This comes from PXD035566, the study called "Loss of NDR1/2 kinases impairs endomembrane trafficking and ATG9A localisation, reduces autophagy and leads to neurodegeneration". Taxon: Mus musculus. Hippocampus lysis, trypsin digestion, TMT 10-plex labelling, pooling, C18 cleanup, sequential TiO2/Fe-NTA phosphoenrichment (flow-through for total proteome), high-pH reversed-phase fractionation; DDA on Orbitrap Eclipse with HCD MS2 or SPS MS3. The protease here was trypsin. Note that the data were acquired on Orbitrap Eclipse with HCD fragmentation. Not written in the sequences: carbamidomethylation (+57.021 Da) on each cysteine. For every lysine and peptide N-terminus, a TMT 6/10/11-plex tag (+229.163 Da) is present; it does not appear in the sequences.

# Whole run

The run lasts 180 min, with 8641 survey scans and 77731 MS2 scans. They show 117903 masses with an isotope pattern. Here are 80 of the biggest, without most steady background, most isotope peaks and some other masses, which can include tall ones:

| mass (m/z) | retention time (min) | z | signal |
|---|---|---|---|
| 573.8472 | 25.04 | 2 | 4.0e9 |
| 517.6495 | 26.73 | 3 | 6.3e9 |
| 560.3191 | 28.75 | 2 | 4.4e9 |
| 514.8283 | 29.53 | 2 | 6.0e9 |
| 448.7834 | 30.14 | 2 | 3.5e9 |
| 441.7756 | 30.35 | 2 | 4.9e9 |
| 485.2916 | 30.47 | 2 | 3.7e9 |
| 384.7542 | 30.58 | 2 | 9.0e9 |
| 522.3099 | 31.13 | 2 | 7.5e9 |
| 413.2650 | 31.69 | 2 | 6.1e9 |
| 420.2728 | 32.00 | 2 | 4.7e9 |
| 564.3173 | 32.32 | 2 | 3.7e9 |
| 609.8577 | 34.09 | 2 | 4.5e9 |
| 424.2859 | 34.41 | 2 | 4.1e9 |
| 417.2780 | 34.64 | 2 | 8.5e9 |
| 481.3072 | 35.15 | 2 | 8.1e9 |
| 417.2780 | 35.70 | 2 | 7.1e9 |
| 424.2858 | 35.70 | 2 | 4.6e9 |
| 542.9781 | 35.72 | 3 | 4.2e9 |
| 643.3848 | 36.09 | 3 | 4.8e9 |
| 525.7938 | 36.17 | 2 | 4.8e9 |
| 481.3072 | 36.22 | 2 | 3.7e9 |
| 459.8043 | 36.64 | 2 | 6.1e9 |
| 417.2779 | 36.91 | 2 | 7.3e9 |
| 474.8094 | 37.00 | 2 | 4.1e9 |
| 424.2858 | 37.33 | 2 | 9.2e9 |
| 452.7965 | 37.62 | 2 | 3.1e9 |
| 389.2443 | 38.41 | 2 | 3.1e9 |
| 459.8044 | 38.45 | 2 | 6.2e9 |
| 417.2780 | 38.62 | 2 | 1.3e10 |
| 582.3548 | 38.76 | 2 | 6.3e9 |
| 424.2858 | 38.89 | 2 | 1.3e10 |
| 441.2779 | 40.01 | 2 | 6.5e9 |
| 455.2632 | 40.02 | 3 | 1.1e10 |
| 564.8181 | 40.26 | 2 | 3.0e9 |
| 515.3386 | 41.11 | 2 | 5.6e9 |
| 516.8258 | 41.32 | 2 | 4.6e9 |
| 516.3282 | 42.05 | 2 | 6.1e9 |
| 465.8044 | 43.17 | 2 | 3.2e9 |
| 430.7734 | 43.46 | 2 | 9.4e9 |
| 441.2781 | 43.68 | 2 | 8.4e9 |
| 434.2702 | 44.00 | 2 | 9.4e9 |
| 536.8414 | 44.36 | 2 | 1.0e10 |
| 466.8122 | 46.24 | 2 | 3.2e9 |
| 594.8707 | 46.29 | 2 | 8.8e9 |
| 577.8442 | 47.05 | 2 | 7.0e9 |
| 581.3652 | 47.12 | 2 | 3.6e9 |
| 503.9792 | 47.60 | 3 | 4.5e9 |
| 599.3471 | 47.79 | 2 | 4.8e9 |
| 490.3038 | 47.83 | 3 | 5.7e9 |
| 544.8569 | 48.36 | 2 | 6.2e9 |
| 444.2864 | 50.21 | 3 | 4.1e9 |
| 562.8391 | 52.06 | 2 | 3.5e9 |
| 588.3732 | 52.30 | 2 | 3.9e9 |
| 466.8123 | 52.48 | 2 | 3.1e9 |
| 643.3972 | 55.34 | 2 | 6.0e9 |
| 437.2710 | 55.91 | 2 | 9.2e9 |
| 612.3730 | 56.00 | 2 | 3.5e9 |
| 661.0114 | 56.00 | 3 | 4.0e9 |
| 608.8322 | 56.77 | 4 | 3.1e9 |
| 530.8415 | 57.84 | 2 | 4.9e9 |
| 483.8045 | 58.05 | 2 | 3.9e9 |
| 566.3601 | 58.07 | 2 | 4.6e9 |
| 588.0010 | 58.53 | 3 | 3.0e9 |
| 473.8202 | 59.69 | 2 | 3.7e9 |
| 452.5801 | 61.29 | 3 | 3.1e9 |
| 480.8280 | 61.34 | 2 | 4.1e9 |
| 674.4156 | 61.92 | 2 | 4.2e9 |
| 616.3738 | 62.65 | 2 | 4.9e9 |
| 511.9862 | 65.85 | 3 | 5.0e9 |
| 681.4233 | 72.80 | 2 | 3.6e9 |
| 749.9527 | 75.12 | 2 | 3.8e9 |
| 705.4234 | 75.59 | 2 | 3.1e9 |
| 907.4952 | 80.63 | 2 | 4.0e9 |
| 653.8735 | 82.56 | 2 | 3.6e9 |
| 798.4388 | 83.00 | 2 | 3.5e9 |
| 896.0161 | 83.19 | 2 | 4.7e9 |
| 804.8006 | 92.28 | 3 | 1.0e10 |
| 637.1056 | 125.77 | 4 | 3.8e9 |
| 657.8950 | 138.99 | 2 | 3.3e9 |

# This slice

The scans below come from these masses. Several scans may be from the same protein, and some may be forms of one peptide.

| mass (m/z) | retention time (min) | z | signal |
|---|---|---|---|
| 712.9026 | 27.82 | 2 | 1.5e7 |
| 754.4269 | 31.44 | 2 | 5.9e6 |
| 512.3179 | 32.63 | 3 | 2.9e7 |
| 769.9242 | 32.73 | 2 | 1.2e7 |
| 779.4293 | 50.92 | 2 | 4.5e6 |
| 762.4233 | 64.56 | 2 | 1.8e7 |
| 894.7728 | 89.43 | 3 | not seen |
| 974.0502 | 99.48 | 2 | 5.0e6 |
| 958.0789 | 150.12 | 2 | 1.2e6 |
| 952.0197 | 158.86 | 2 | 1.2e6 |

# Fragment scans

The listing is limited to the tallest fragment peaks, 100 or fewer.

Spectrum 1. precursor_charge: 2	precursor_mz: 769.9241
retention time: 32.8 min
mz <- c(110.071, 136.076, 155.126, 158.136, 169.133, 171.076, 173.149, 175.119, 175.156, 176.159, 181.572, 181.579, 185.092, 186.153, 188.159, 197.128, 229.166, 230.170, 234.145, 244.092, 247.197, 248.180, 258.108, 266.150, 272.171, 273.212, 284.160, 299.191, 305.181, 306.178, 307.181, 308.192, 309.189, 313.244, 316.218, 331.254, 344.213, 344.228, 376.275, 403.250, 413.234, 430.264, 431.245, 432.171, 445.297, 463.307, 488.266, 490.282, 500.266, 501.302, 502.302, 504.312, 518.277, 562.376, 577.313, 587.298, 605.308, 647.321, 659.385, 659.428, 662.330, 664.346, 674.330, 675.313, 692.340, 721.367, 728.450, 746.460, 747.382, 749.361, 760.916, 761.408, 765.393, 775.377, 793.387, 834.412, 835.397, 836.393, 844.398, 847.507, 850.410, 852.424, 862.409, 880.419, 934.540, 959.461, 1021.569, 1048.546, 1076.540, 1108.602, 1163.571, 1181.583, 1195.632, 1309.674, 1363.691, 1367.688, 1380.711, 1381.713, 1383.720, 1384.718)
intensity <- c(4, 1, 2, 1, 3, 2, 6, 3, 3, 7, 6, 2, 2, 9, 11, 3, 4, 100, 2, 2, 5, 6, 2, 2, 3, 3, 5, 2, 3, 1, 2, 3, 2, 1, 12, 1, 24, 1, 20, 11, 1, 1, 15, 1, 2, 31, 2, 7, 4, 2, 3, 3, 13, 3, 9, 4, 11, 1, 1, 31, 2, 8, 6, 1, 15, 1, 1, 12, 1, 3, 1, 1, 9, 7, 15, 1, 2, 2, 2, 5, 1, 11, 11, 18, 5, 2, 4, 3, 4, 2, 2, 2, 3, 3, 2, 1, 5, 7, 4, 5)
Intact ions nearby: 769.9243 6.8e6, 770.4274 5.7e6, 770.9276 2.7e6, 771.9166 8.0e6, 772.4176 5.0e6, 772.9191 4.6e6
Assignments: 376.275 = y_1 | 463.307 = y_2 | 562.376 = y_3 | 659.428 = y_4 | 746.460 = y_5 | 847.507 = y_6 | 934.540 = y_7 | 1021.569 = y_8 | 1108.602 = y_9 | 1195.632 = y_10 | 344.213 = b_1 | 431.245 = b_2 | 518.277 = b_3 | 605.308 = b_4 | 692.340 = b_5 | 793.387 = b_6 | 880.419 = b_7 | 1076.540 = b_9 | 1163.571 = b_10 | 445.297 = y_2-H2O | 728.450 = y_5-H2O | 413.234 = b_2-H2O | 500.266 = b_3-H2O | 587.298 = b_4-H2O | 674.330 = b_5-H2O | 675.313 = b_5-NH3 | 775.377 = b_6-H2O | 862.409 = b_7-H2O | 959.461 = b_8-H2O | 316.218 = a_1 | 403.250 = a_2 | 490.282 = a_3 | 577.313 = a_4 | 664.346 = a_5 | 765.393 = a_6 | 852.424 = a_7 | 1048.546 = a_9 | 760.916 = precursor-H2O^2 | 761.408 = precursor-NH3^2 | 169.133 = PV-CO internal | 185.092 = SP internal | 197.128 = PV internal | 266.150 = SPV-H2O internal | 284.160 = SPV internal | 230.170 = intact tag
ID: NSSSSTSPVSK
Certainty: 0.99

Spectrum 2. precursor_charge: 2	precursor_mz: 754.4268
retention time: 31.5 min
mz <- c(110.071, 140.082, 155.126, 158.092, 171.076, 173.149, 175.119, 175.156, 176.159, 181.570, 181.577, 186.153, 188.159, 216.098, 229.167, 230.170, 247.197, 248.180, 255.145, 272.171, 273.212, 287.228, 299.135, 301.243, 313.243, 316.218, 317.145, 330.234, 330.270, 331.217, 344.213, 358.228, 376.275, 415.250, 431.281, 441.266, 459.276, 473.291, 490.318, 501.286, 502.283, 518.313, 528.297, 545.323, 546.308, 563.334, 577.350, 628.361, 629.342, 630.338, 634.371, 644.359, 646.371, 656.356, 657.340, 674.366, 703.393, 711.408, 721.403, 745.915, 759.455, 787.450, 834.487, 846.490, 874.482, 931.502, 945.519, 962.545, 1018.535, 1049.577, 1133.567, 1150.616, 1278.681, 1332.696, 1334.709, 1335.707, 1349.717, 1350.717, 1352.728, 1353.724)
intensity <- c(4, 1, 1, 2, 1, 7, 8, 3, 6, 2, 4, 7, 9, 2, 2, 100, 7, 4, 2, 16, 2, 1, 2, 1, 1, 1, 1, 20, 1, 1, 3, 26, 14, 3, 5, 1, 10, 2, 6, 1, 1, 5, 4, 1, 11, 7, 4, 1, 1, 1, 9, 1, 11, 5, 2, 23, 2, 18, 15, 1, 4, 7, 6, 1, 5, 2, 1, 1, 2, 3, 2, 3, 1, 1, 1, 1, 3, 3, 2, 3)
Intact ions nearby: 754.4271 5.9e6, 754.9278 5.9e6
Assignments: 376.275 = y_1 | 490.318 = y_2 | 577.350 = y_3 | 634.371 = y_4 | 721.403 = y_5 | 834.487 = y_6 | 962.545 = y_7 | 1049.577 = y_8 | 1150.616 = y_9 | 358.228 = b_1 | 459.276 = b_2 | 546.308 = b_3 | 674.366 = b_4 | 787.450 = b_5 | 874.482 = b_6 | 931.502 = b_7 | 1018.535 = b_8 | 473.291 = y_2-NH3 | 703.393 = y_5-H2O | 945.519 = y_7-NH3 | 441.266 = b_2-H2O | 528.297 = b_3-H2O | 656.356 = b_4-H2O | 657.340 = b_4-NH3 | 330.234 = a_1 | 431.281 = a_2 | 518.313 = a_3 | 646.371 = a_4 | 759.455 = a_5 | 846.490 = a_6 | 745.915 = precursor-NH3^2 | 216.098 = SQ internal | 299.135 = TSQ-H2O internal | 317.145 = TSQ internal | 230.170 = intact tag
ID: QTSQISGSNK
Certainty: 0.99

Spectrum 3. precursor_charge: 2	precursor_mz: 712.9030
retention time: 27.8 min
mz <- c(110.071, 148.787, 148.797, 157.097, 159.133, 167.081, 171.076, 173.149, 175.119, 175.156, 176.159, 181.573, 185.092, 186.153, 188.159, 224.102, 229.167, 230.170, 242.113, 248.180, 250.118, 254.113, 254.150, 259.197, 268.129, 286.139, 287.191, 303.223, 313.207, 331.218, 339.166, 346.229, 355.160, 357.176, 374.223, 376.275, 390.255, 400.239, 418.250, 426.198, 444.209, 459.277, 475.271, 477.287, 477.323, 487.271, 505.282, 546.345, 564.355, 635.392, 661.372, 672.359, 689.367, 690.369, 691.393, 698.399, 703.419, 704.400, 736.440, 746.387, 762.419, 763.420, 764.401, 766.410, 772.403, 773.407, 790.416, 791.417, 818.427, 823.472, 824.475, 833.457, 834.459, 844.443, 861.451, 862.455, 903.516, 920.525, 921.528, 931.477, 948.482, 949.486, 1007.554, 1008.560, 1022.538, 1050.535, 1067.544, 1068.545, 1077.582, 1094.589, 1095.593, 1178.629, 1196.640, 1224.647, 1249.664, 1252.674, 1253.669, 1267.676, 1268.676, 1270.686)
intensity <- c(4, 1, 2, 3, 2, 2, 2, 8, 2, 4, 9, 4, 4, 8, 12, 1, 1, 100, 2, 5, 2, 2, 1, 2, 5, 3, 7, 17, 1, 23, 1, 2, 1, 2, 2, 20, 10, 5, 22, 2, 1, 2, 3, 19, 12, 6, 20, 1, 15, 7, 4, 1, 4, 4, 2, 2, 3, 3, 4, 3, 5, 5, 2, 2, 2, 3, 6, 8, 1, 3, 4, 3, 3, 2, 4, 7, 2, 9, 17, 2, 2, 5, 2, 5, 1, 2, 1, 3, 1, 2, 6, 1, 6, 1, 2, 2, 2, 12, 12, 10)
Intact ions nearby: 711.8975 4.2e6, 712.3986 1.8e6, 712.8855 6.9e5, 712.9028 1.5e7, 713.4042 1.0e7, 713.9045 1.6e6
Assignments: 376.275 = y_1 | 477.323 = y_2 | 564.355 = y_3 | 635.392 = y_4 | 736.440 = y_5 | 823.472 = y_6 | 920.525 = y_7 | 1007.554 = y_8 | 1094.589 = y_9 | 331.218 = b_1 | 418.250 = b_2 | 505.282 = b_3 | 689.367 = b_5 | 790.416 = b_6 | 861.451 = b_7 | 948.482 = b_8 | 546.345 = y_3-H2O | 400.239 = b_2-H2O | 487.271 = b_3-H2O | 772.403 = b_6-H2O | 303.223 = a_1 | 390.255 = a_2 | 477.287 = a_3 | 661.372 = a_5 | 762.419 = a_6 | 833.457 = a_7 | 268.129 = PST-H2O internal | 286.139 = PST internal | 357.176 = PSTA internal | 444.209 = PSTAS internal | 230.170 = intact tag
ID: TSSPSTASTK
Certainty: 0.99

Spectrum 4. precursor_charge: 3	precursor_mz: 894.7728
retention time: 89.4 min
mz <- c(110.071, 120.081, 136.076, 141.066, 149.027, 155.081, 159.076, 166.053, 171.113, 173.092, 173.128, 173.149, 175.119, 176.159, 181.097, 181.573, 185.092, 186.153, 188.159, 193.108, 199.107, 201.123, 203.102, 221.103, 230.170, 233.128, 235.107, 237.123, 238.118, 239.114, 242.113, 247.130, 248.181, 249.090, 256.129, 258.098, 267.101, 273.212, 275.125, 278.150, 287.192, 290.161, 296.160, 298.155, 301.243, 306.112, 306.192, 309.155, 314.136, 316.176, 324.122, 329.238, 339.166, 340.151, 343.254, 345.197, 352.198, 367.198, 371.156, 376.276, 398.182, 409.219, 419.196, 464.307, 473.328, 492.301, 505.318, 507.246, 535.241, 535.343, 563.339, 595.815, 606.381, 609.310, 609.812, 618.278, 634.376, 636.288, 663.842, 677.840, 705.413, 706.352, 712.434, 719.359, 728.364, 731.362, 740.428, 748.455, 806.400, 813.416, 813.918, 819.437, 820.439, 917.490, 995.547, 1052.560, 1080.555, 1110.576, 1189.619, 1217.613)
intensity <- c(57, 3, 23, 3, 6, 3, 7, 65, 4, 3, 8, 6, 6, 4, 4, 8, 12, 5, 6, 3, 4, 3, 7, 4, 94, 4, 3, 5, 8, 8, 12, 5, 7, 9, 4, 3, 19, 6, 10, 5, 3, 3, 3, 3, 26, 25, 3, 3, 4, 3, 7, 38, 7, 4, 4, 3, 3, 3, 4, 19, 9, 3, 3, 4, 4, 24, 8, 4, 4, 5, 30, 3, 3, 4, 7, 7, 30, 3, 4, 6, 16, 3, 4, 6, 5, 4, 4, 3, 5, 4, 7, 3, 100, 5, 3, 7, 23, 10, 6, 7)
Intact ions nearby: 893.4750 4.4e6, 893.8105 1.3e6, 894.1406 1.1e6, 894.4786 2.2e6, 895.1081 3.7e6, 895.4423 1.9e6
Assignments: 166.053 = y_1 | 267.101 = y_2 | 324.122 = y_3 | 329.238 = b_1 | 492.301 = b_2 | 563.339 = b_3 | 634.376 = b_4 | 705.413 = b_5 | 820.439 = b_6 | 917.490 = b_7 | 1080.555 = b_8 | 1217.613 = b_9 | 609.310 = b_9^2 | 677.840 = b_10^2 | 728.364 = b_11^2 | 813.416 = b_13^2 | 203.102 = y_2-CH4SO | 249.090 = y_2-H2O | 306.112 = y_3-H2O | 419.196 = y_4-H2O | 719.359 = b_11-H2O^2 | 301.243 = a_1 | 464.307 = a_2 | 535.343 = a_3 | 606.381 = a_4 | 1052.560 = a_8 | 1189.619 = a_9 | 141.066 = GT-H2O internal | 155.081 = GP internal | 159.076 = GT internal | 171.113 = IG internal | 173.092 = TA internal | 173.128 = SI-CO internal | 181.097 = PT-H2O internal | 199.107 = PT internal | 201.123 = SI internal | 221.103 = HT-H2O internal | 235.107 = YA internal | 238.118 = GPT-H2O internal | 239.114 = HT internal | 247.130 = HH-CO internal | 256.129 = GPT internal | 275.125 = HH internal | 352.198 = HTI internal | 398.182 = PYH internal | 409.219 = HTIG internal | 535.241 = PYHH internal | 636.288 = PYHHT internal | 110.071 = immonium H | 136.076 = immonium Y | 230.170 = intact tag | 813.918 = b_13^2 M+1
ID: VYAAADPYHHTIGPTATYSIGTM[+15.9949]
Certainty: 0.99

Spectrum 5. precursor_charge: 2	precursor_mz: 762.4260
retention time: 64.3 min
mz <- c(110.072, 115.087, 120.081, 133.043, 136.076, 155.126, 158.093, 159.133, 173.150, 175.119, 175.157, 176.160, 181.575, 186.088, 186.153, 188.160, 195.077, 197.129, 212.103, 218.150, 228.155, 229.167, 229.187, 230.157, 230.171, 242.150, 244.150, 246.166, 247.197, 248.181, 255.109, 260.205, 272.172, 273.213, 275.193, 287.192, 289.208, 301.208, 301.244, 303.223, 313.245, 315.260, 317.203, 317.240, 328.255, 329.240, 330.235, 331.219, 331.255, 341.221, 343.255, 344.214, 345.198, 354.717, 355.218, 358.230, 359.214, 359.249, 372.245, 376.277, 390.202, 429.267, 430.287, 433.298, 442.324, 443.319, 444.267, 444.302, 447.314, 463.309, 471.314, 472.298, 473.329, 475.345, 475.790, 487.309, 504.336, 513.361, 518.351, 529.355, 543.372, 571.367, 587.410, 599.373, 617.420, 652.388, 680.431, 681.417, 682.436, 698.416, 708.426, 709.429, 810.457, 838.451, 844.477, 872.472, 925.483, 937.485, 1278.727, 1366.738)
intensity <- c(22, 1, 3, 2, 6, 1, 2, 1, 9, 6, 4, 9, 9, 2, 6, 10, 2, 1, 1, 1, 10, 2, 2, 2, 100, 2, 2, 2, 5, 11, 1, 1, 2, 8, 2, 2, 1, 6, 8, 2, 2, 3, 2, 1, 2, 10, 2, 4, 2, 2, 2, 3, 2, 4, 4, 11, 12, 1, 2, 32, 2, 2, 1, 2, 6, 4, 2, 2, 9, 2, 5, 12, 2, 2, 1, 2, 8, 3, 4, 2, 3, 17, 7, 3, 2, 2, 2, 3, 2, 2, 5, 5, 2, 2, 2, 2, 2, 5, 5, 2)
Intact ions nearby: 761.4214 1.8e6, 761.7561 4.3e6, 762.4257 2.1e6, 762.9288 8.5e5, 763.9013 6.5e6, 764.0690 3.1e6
Assignments: 376.277 = y_1 | 652.388 = y_3 | 838.451 = y_5 | 925.483 = y_6 | 301.208 = b_1 | 358.230 = b_2 | 471.314 = b_3 | 599.373 = b_4 | 872.472 = b_7 | 359.249 = y_1-NH3 | 487.309 = y_2-H2O | 273.213 = a_1 | 330.235 = a_2 | 443.319 = a_3 | 844.477 = a_7 | 120.081 = immonium F | 230.171 = intact tag
ID: AGIQSGEFEK
Certainty: 0.99
Looks chimeric with: EIVHIQAGQCGNQIGAK, 3+, precursor 761.09. Ions: 447.314 = y_2 | 472.298 = b_2 | 504.336 = y_3 | 571.367 = b_3 | 617.420 = y_4 | 708.426 = b_4

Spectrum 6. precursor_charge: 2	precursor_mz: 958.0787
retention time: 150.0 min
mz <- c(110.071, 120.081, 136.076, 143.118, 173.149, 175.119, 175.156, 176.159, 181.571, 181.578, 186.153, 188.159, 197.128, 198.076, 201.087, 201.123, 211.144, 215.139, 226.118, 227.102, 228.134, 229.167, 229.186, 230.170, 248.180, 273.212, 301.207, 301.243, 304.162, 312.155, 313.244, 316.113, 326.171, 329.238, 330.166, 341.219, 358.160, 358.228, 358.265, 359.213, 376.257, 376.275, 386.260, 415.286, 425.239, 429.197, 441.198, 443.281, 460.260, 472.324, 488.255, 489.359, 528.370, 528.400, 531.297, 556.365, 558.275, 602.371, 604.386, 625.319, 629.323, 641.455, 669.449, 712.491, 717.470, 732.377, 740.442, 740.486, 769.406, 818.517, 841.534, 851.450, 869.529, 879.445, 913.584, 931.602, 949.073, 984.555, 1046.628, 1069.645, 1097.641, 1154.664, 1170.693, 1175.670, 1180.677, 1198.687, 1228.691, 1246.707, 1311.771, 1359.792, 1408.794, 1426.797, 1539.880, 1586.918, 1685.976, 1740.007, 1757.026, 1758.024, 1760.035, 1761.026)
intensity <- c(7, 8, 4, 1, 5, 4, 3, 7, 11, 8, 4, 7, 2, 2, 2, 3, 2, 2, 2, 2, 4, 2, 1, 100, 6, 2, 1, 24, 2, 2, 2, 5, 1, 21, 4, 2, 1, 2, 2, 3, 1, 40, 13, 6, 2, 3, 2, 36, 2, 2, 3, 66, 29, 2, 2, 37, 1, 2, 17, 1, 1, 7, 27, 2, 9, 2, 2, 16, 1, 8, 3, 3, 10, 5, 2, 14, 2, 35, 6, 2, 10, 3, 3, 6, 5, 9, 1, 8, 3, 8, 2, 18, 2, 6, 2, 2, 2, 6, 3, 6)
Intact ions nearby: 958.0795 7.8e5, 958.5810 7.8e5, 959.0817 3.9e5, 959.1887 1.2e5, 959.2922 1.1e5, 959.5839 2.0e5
Assignments: 376.275 = y_1 | 489.359 = y_2 | 604.386 = y_3 | 717.470 = y_4 | 818.517 = y_5 | 931.602 = y_6 | 1046.628 = y_7 | 1175.670 = y_8 | 1246.707 = y_9 | 1359.792 = y_10 | 1586.918 = y_13 | 329.238 = b_1 | 386.260 = b_2 | 443.281 = b_3 | 556.365 = b_4 | 669.449 = b_5 | 740.486 = b_6 | 869.529 = b_7 | 984.555 = b_8 | 1097.641 = b_9 | 1198.687 = b_10 | 1311.771 = b_11 | 1426.797 = b_12 | 1539.880 = b_13 | 913.584 = y_6-H2O | 1228.691 = y_9-H2O | 1180.677 = b_10-H2O | 1408.794 = b_12-H2O | 301.243 = a_1 | 358.265 = a_2 | 415.286 = a_3 | 528.370 = a_4 | 641.455 = a_5 | 712.491 = a_6 | 841.534 = a_7 | 1069.645 = a_9 | 1170.693 = a_10 | 949.073 = precursor-H2O^2 | 197.128 = LT-H2O internal | 201.087 = AE internal | 215.139 = LT internal | 228.134 = GGI internal | 312.155 = DLT-H2O internal | 316.113 = AED internal | 330.166 = DLT internal | 341.219 = GGIL internal | 358.160 = EDL internal | 429.197 = LAED internal | 230.170 = intact tag
ID: VGGILAEDLTLDLK
Certainty: 0.99

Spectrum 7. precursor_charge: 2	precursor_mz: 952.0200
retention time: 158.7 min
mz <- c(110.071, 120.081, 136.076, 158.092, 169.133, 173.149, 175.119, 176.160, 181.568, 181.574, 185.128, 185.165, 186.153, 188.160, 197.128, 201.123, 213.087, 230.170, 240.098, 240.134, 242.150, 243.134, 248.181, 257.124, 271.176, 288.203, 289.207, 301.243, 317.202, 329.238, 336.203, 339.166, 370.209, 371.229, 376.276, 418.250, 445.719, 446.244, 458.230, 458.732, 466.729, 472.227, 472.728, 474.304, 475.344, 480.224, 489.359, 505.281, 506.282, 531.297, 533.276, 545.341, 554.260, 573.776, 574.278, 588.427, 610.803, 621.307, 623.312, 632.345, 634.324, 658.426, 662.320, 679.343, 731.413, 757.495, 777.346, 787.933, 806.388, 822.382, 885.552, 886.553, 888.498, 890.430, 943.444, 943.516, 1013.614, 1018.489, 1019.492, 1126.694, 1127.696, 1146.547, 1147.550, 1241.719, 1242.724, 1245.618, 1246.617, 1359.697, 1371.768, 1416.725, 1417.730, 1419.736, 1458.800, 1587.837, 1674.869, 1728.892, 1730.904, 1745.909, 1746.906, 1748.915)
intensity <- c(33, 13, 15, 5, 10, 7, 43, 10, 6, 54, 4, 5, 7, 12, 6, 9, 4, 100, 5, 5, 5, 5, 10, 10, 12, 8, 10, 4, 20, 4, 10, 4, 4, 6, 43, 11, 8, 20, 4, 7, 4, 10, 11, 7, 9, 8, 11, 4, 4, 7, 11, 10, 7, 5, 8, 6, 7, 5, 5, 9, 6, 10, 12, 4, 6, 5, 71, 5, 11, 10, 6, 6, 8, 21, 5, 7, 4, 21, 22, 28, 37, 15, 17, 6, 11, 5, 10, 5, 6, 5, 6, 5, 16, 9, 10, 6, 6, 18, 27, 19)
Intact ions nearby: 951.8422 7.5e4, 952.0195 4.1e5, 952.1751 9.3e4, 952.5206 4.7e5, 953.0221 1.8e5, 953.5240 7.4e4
Assignments: 175.119 = y_1 | 288.203 = y_2 | 474.304 = y_4 | 545.341 = y_5 | 658.426 = y_6 | 757.495 = y_7 | 885.552 = y_8 | 1013.614 = y_9 | 1126.694 = y_10 | 1241.719 = y_11 | 317.202 = b_1 | 446.244 = b_2 | 533.276 = b_3 | 662.320 = b_4 | 777.346 = b_5 | 890.430 = b_6 | 1018.489 = b_7 | 1146.547 = b_8 | 1245.618 = b_9 | 158.092 = y_1-NH3 | 271.176 = y_2-NH3 | 289.207 = a_1 | 418.250 = a_2 | 505.281 = a_3 | 634.324 = a_4 | 370.209 = LQQ internal | 371.229 = VIAS internal | 230.170 = intact tag | 886.553 = y_8 M+1 | 1019.492 = b_7 M+1 | 1127.696 = y_10 M+1 | 1147.550 = b_8 M+1
ID: SESEDLQQVIASVLR
Certainty: 0.99

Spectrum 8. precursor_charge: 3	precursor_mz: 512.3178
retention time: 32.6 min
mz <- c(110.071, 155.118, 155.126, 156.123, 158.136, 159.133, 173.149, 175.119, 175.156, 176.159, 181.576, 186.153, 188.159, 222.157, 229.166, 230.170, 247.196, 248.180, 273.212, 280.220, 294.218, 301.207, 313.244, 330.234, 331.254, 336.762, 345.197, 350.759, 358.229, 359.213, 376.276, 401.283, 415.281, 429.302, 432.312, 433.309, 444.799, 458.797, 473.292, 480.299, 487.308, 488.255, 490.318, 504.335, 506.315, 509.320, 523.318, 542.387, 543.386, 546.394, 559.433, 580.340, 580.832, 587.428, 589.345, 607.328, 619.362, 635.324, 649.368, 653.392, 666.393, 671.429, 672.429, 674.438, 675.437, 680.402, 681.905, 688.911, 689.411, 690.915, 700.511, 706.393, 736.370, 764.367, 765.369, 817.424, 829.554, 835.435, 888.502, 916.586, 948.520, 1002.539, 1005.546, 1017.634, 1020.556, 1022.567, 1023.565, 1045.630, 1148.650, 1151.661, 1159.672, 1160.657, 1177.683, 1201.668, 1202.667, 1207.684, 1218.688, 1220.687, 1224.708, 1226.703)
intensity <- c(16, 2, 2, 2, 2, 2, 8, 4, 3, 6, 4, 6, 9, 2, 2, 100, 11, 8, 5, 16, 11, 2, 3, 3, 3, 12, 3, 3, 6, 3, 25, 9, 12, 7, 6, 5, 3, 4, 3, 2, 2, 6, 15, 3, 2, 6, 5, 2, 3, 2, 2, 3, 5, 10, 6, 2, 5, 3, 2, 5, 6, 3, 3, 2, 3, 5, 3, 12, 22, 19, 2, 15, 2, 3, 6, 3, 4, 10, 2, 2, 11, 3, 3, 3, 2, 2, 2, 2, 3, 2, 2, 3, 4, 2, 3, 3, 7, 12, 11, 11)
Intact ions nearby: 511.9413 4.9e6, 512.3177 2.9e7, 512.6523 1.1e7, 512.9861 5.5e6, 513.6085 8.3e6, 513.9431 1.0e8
Assignments: 376.276 = y_1 | 490.318 = y_2 | 619.362 = y_3 | 706.393 = y_4 | 835.435 = y_5 | 948.520 = y_6 | 587.428 = b_1 | 294.218 = b_1^2 | 700.511 = b_2 | 350.759 = b_2^2 | 829.554 = b_3 | 415.281 = b_3^2 | 916.586 = b_4 | 458.797 = b_4^2 | 1045.630 = b_5 | 523.318 = b_5^2 | 1159.672 = b_6 | 580.340 = b_6^2 | 473.292 = y_2-NH3 | 817.424 = y_5-H2O | 559.433 = a_1 | 1017.634 = a_5 | 506.315 = precursor-H2O^3 | 230.170 = intact tag
ID: KIESENK
Certainty: 0.99

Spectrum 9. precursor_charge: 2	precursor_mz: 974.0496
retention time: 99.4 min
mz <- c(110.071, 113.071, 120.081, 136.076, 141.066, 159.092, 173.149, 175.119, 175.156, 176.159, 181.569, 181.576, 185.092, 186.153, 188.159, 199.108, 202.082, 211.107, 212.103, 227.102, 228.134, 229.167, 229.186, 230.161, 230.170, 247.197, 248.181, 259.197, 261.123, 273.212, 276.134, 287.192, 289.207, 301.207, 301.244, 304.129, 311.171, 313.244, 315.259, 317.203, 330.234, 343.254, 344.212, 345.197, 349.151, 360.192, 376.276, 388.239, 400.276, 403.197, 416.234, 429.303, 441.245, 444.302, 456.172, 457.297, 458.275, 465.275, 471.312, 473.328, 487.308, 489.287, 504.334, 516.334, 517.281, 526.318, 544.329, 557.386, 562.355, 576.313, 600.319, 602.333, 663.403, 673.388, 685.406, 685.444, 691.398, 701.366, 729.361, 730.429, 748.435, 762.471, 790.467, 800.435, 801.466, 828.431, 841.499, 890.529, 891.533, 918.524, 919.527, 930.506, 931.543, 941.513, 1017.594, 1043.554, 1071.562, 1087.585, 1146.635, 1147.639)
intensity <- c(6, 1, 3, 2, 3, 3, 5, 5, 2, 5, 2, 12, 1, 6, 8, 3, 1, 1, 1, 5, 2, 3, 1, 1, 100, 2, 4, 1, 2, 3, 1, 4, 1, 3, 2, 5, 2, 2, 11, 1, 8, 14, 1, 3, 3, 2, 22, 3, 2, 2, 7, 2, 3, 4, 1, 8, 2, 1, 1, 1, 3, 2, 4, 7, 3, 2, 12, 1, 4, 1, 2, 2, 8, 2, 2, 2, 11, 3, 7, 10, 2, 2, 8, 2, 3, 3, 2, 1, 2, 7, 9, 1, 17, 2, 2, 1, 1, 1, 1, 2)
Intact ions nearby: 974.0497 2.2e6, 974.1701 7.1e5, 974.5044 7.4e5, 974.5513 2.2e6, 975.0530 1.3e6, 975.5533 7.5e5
Assignments: 376.276 = y_1 | 504.334 = y_2 | 730.429 = y_4 | 801.466 = y_5 | 930.506 = y_6 | 343.254 = b_1 | 457.297 = b_2 | 544.329 = b_3 | 691.398 = b_4 | 790.467 = b_5 | 918.524 = b_6 | 1017.594 = b_7 | 1146.635 = b_8 | 487.308 = y_2-NH3 | 526.318 = b_3-H2O | 673.388 = b_4-H2O | 315.259 = a_1 | 429.303 = a_2 | 516.334 = a_3 | 663.403 = a_4 | 762.471 = a_5 | 890.529 = a_6 | 349.151 = NSF internal | 120.081 = immonium F | 230.170 = intact tag | 919.527 = b_6 M+1
ID: LNSFVQVEAPEQK
Certainty: 0.99

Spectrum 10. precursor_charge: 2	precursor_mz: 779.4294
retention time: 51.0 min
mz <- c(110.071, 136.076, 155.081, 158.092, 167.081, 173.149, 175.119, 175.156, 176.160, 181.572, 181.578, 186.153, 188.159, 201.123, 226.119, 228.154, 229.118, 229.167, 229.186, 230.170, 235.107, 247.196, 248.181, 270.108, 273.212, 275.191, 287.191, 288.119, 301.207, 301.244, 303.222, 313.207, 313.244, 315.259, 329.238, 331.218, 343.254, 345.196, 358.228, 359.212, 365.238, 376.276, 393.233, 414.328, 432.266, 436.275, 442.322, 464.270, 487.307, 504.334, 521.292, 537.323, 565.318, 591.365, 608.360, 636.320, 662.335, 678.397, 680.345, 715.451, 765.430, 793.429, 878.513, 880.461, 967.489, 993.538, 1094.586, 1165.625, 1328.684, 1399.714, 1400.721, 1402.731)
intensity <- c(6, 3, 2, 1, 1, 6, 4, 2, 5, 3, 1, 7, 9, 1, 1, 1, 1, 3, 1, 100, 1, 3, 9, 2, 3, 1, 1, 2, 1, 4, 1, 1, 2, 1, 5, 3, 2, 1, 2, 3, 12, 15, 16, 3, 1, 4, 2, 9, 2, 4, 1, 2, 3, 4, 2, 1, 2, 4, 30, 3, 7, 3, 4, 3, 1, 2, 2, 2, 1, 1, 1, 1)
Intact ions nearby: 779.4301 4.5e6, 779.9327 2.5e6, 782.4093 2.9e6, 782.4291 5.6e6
Assignments: 376.276 = y_1 | 504.334 = y_2 | 591.365 = y_3 | 678.397 = y_4 | 765.430 = y_5 | 878.513 = y_6 | 993.538 = y_7 | 1094.586 = y_8 | 1165.625 = y_9 | 393.233 = b_1 | 464.270 = b_2 | 565.318 = b_3 | 680.345 = b_4 | 793.429 = b_5 | 880.461 = b_6 | 967.489 = b_7 | 487.307 = y_2-NH3 | 662.335 = b_4-H2O | 365.238 = a_1 | 436.275 = a_2 | 537.323 = a_3 | 270.108 = ATD-H2O internal | 288.119 = ATD internal | 136.076 = immonium Y | 230.170 = intact tag
ID: YATDISSSQK
Certainty: 0.99

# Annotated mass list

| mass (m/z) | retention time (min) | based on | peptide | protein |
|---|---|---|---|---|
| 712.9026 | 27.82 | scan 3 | TSSPSTASTK | Apc |
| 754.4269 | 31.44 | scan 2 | QTSQISGSNK | Apc |
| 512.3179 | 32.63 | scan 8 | KIESENK | Apc |
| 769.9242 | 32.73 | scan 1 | NSSSSTSPVSK | Apc |
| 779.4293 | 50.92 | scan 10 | YATDISSSQK | Apc |
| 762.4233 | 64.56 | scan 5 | AGIQSGEFEK | Apc |
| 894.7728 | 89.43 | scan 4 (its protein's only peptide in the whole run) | VYAAADPYHHTIGPTATYSIGTM[+15.9949] | Rbfox3 (rests on one peptide) |
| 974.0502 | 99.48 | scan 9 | LNSFVQVEAPEQK | Apc |
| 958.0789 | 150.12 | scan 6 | VGGILAEDLTLDLK | Apc |
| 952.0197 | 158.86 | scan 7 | SESEDLQQVIASVLR | Apc |

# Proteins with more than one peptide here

- Scans 1, 2, 3, 5, 6, 7, 8, 9 and 10: 9 peptides of Adenomatous polyposis coli protein (Apc, Q61315). These scans cover residues 533-547, 1182-1191, 1675-1684, 2067-2080, 2180-2186, 2238-2248, 2288-2297, 2348-2357 and 2724-2736 of its 2845 residues.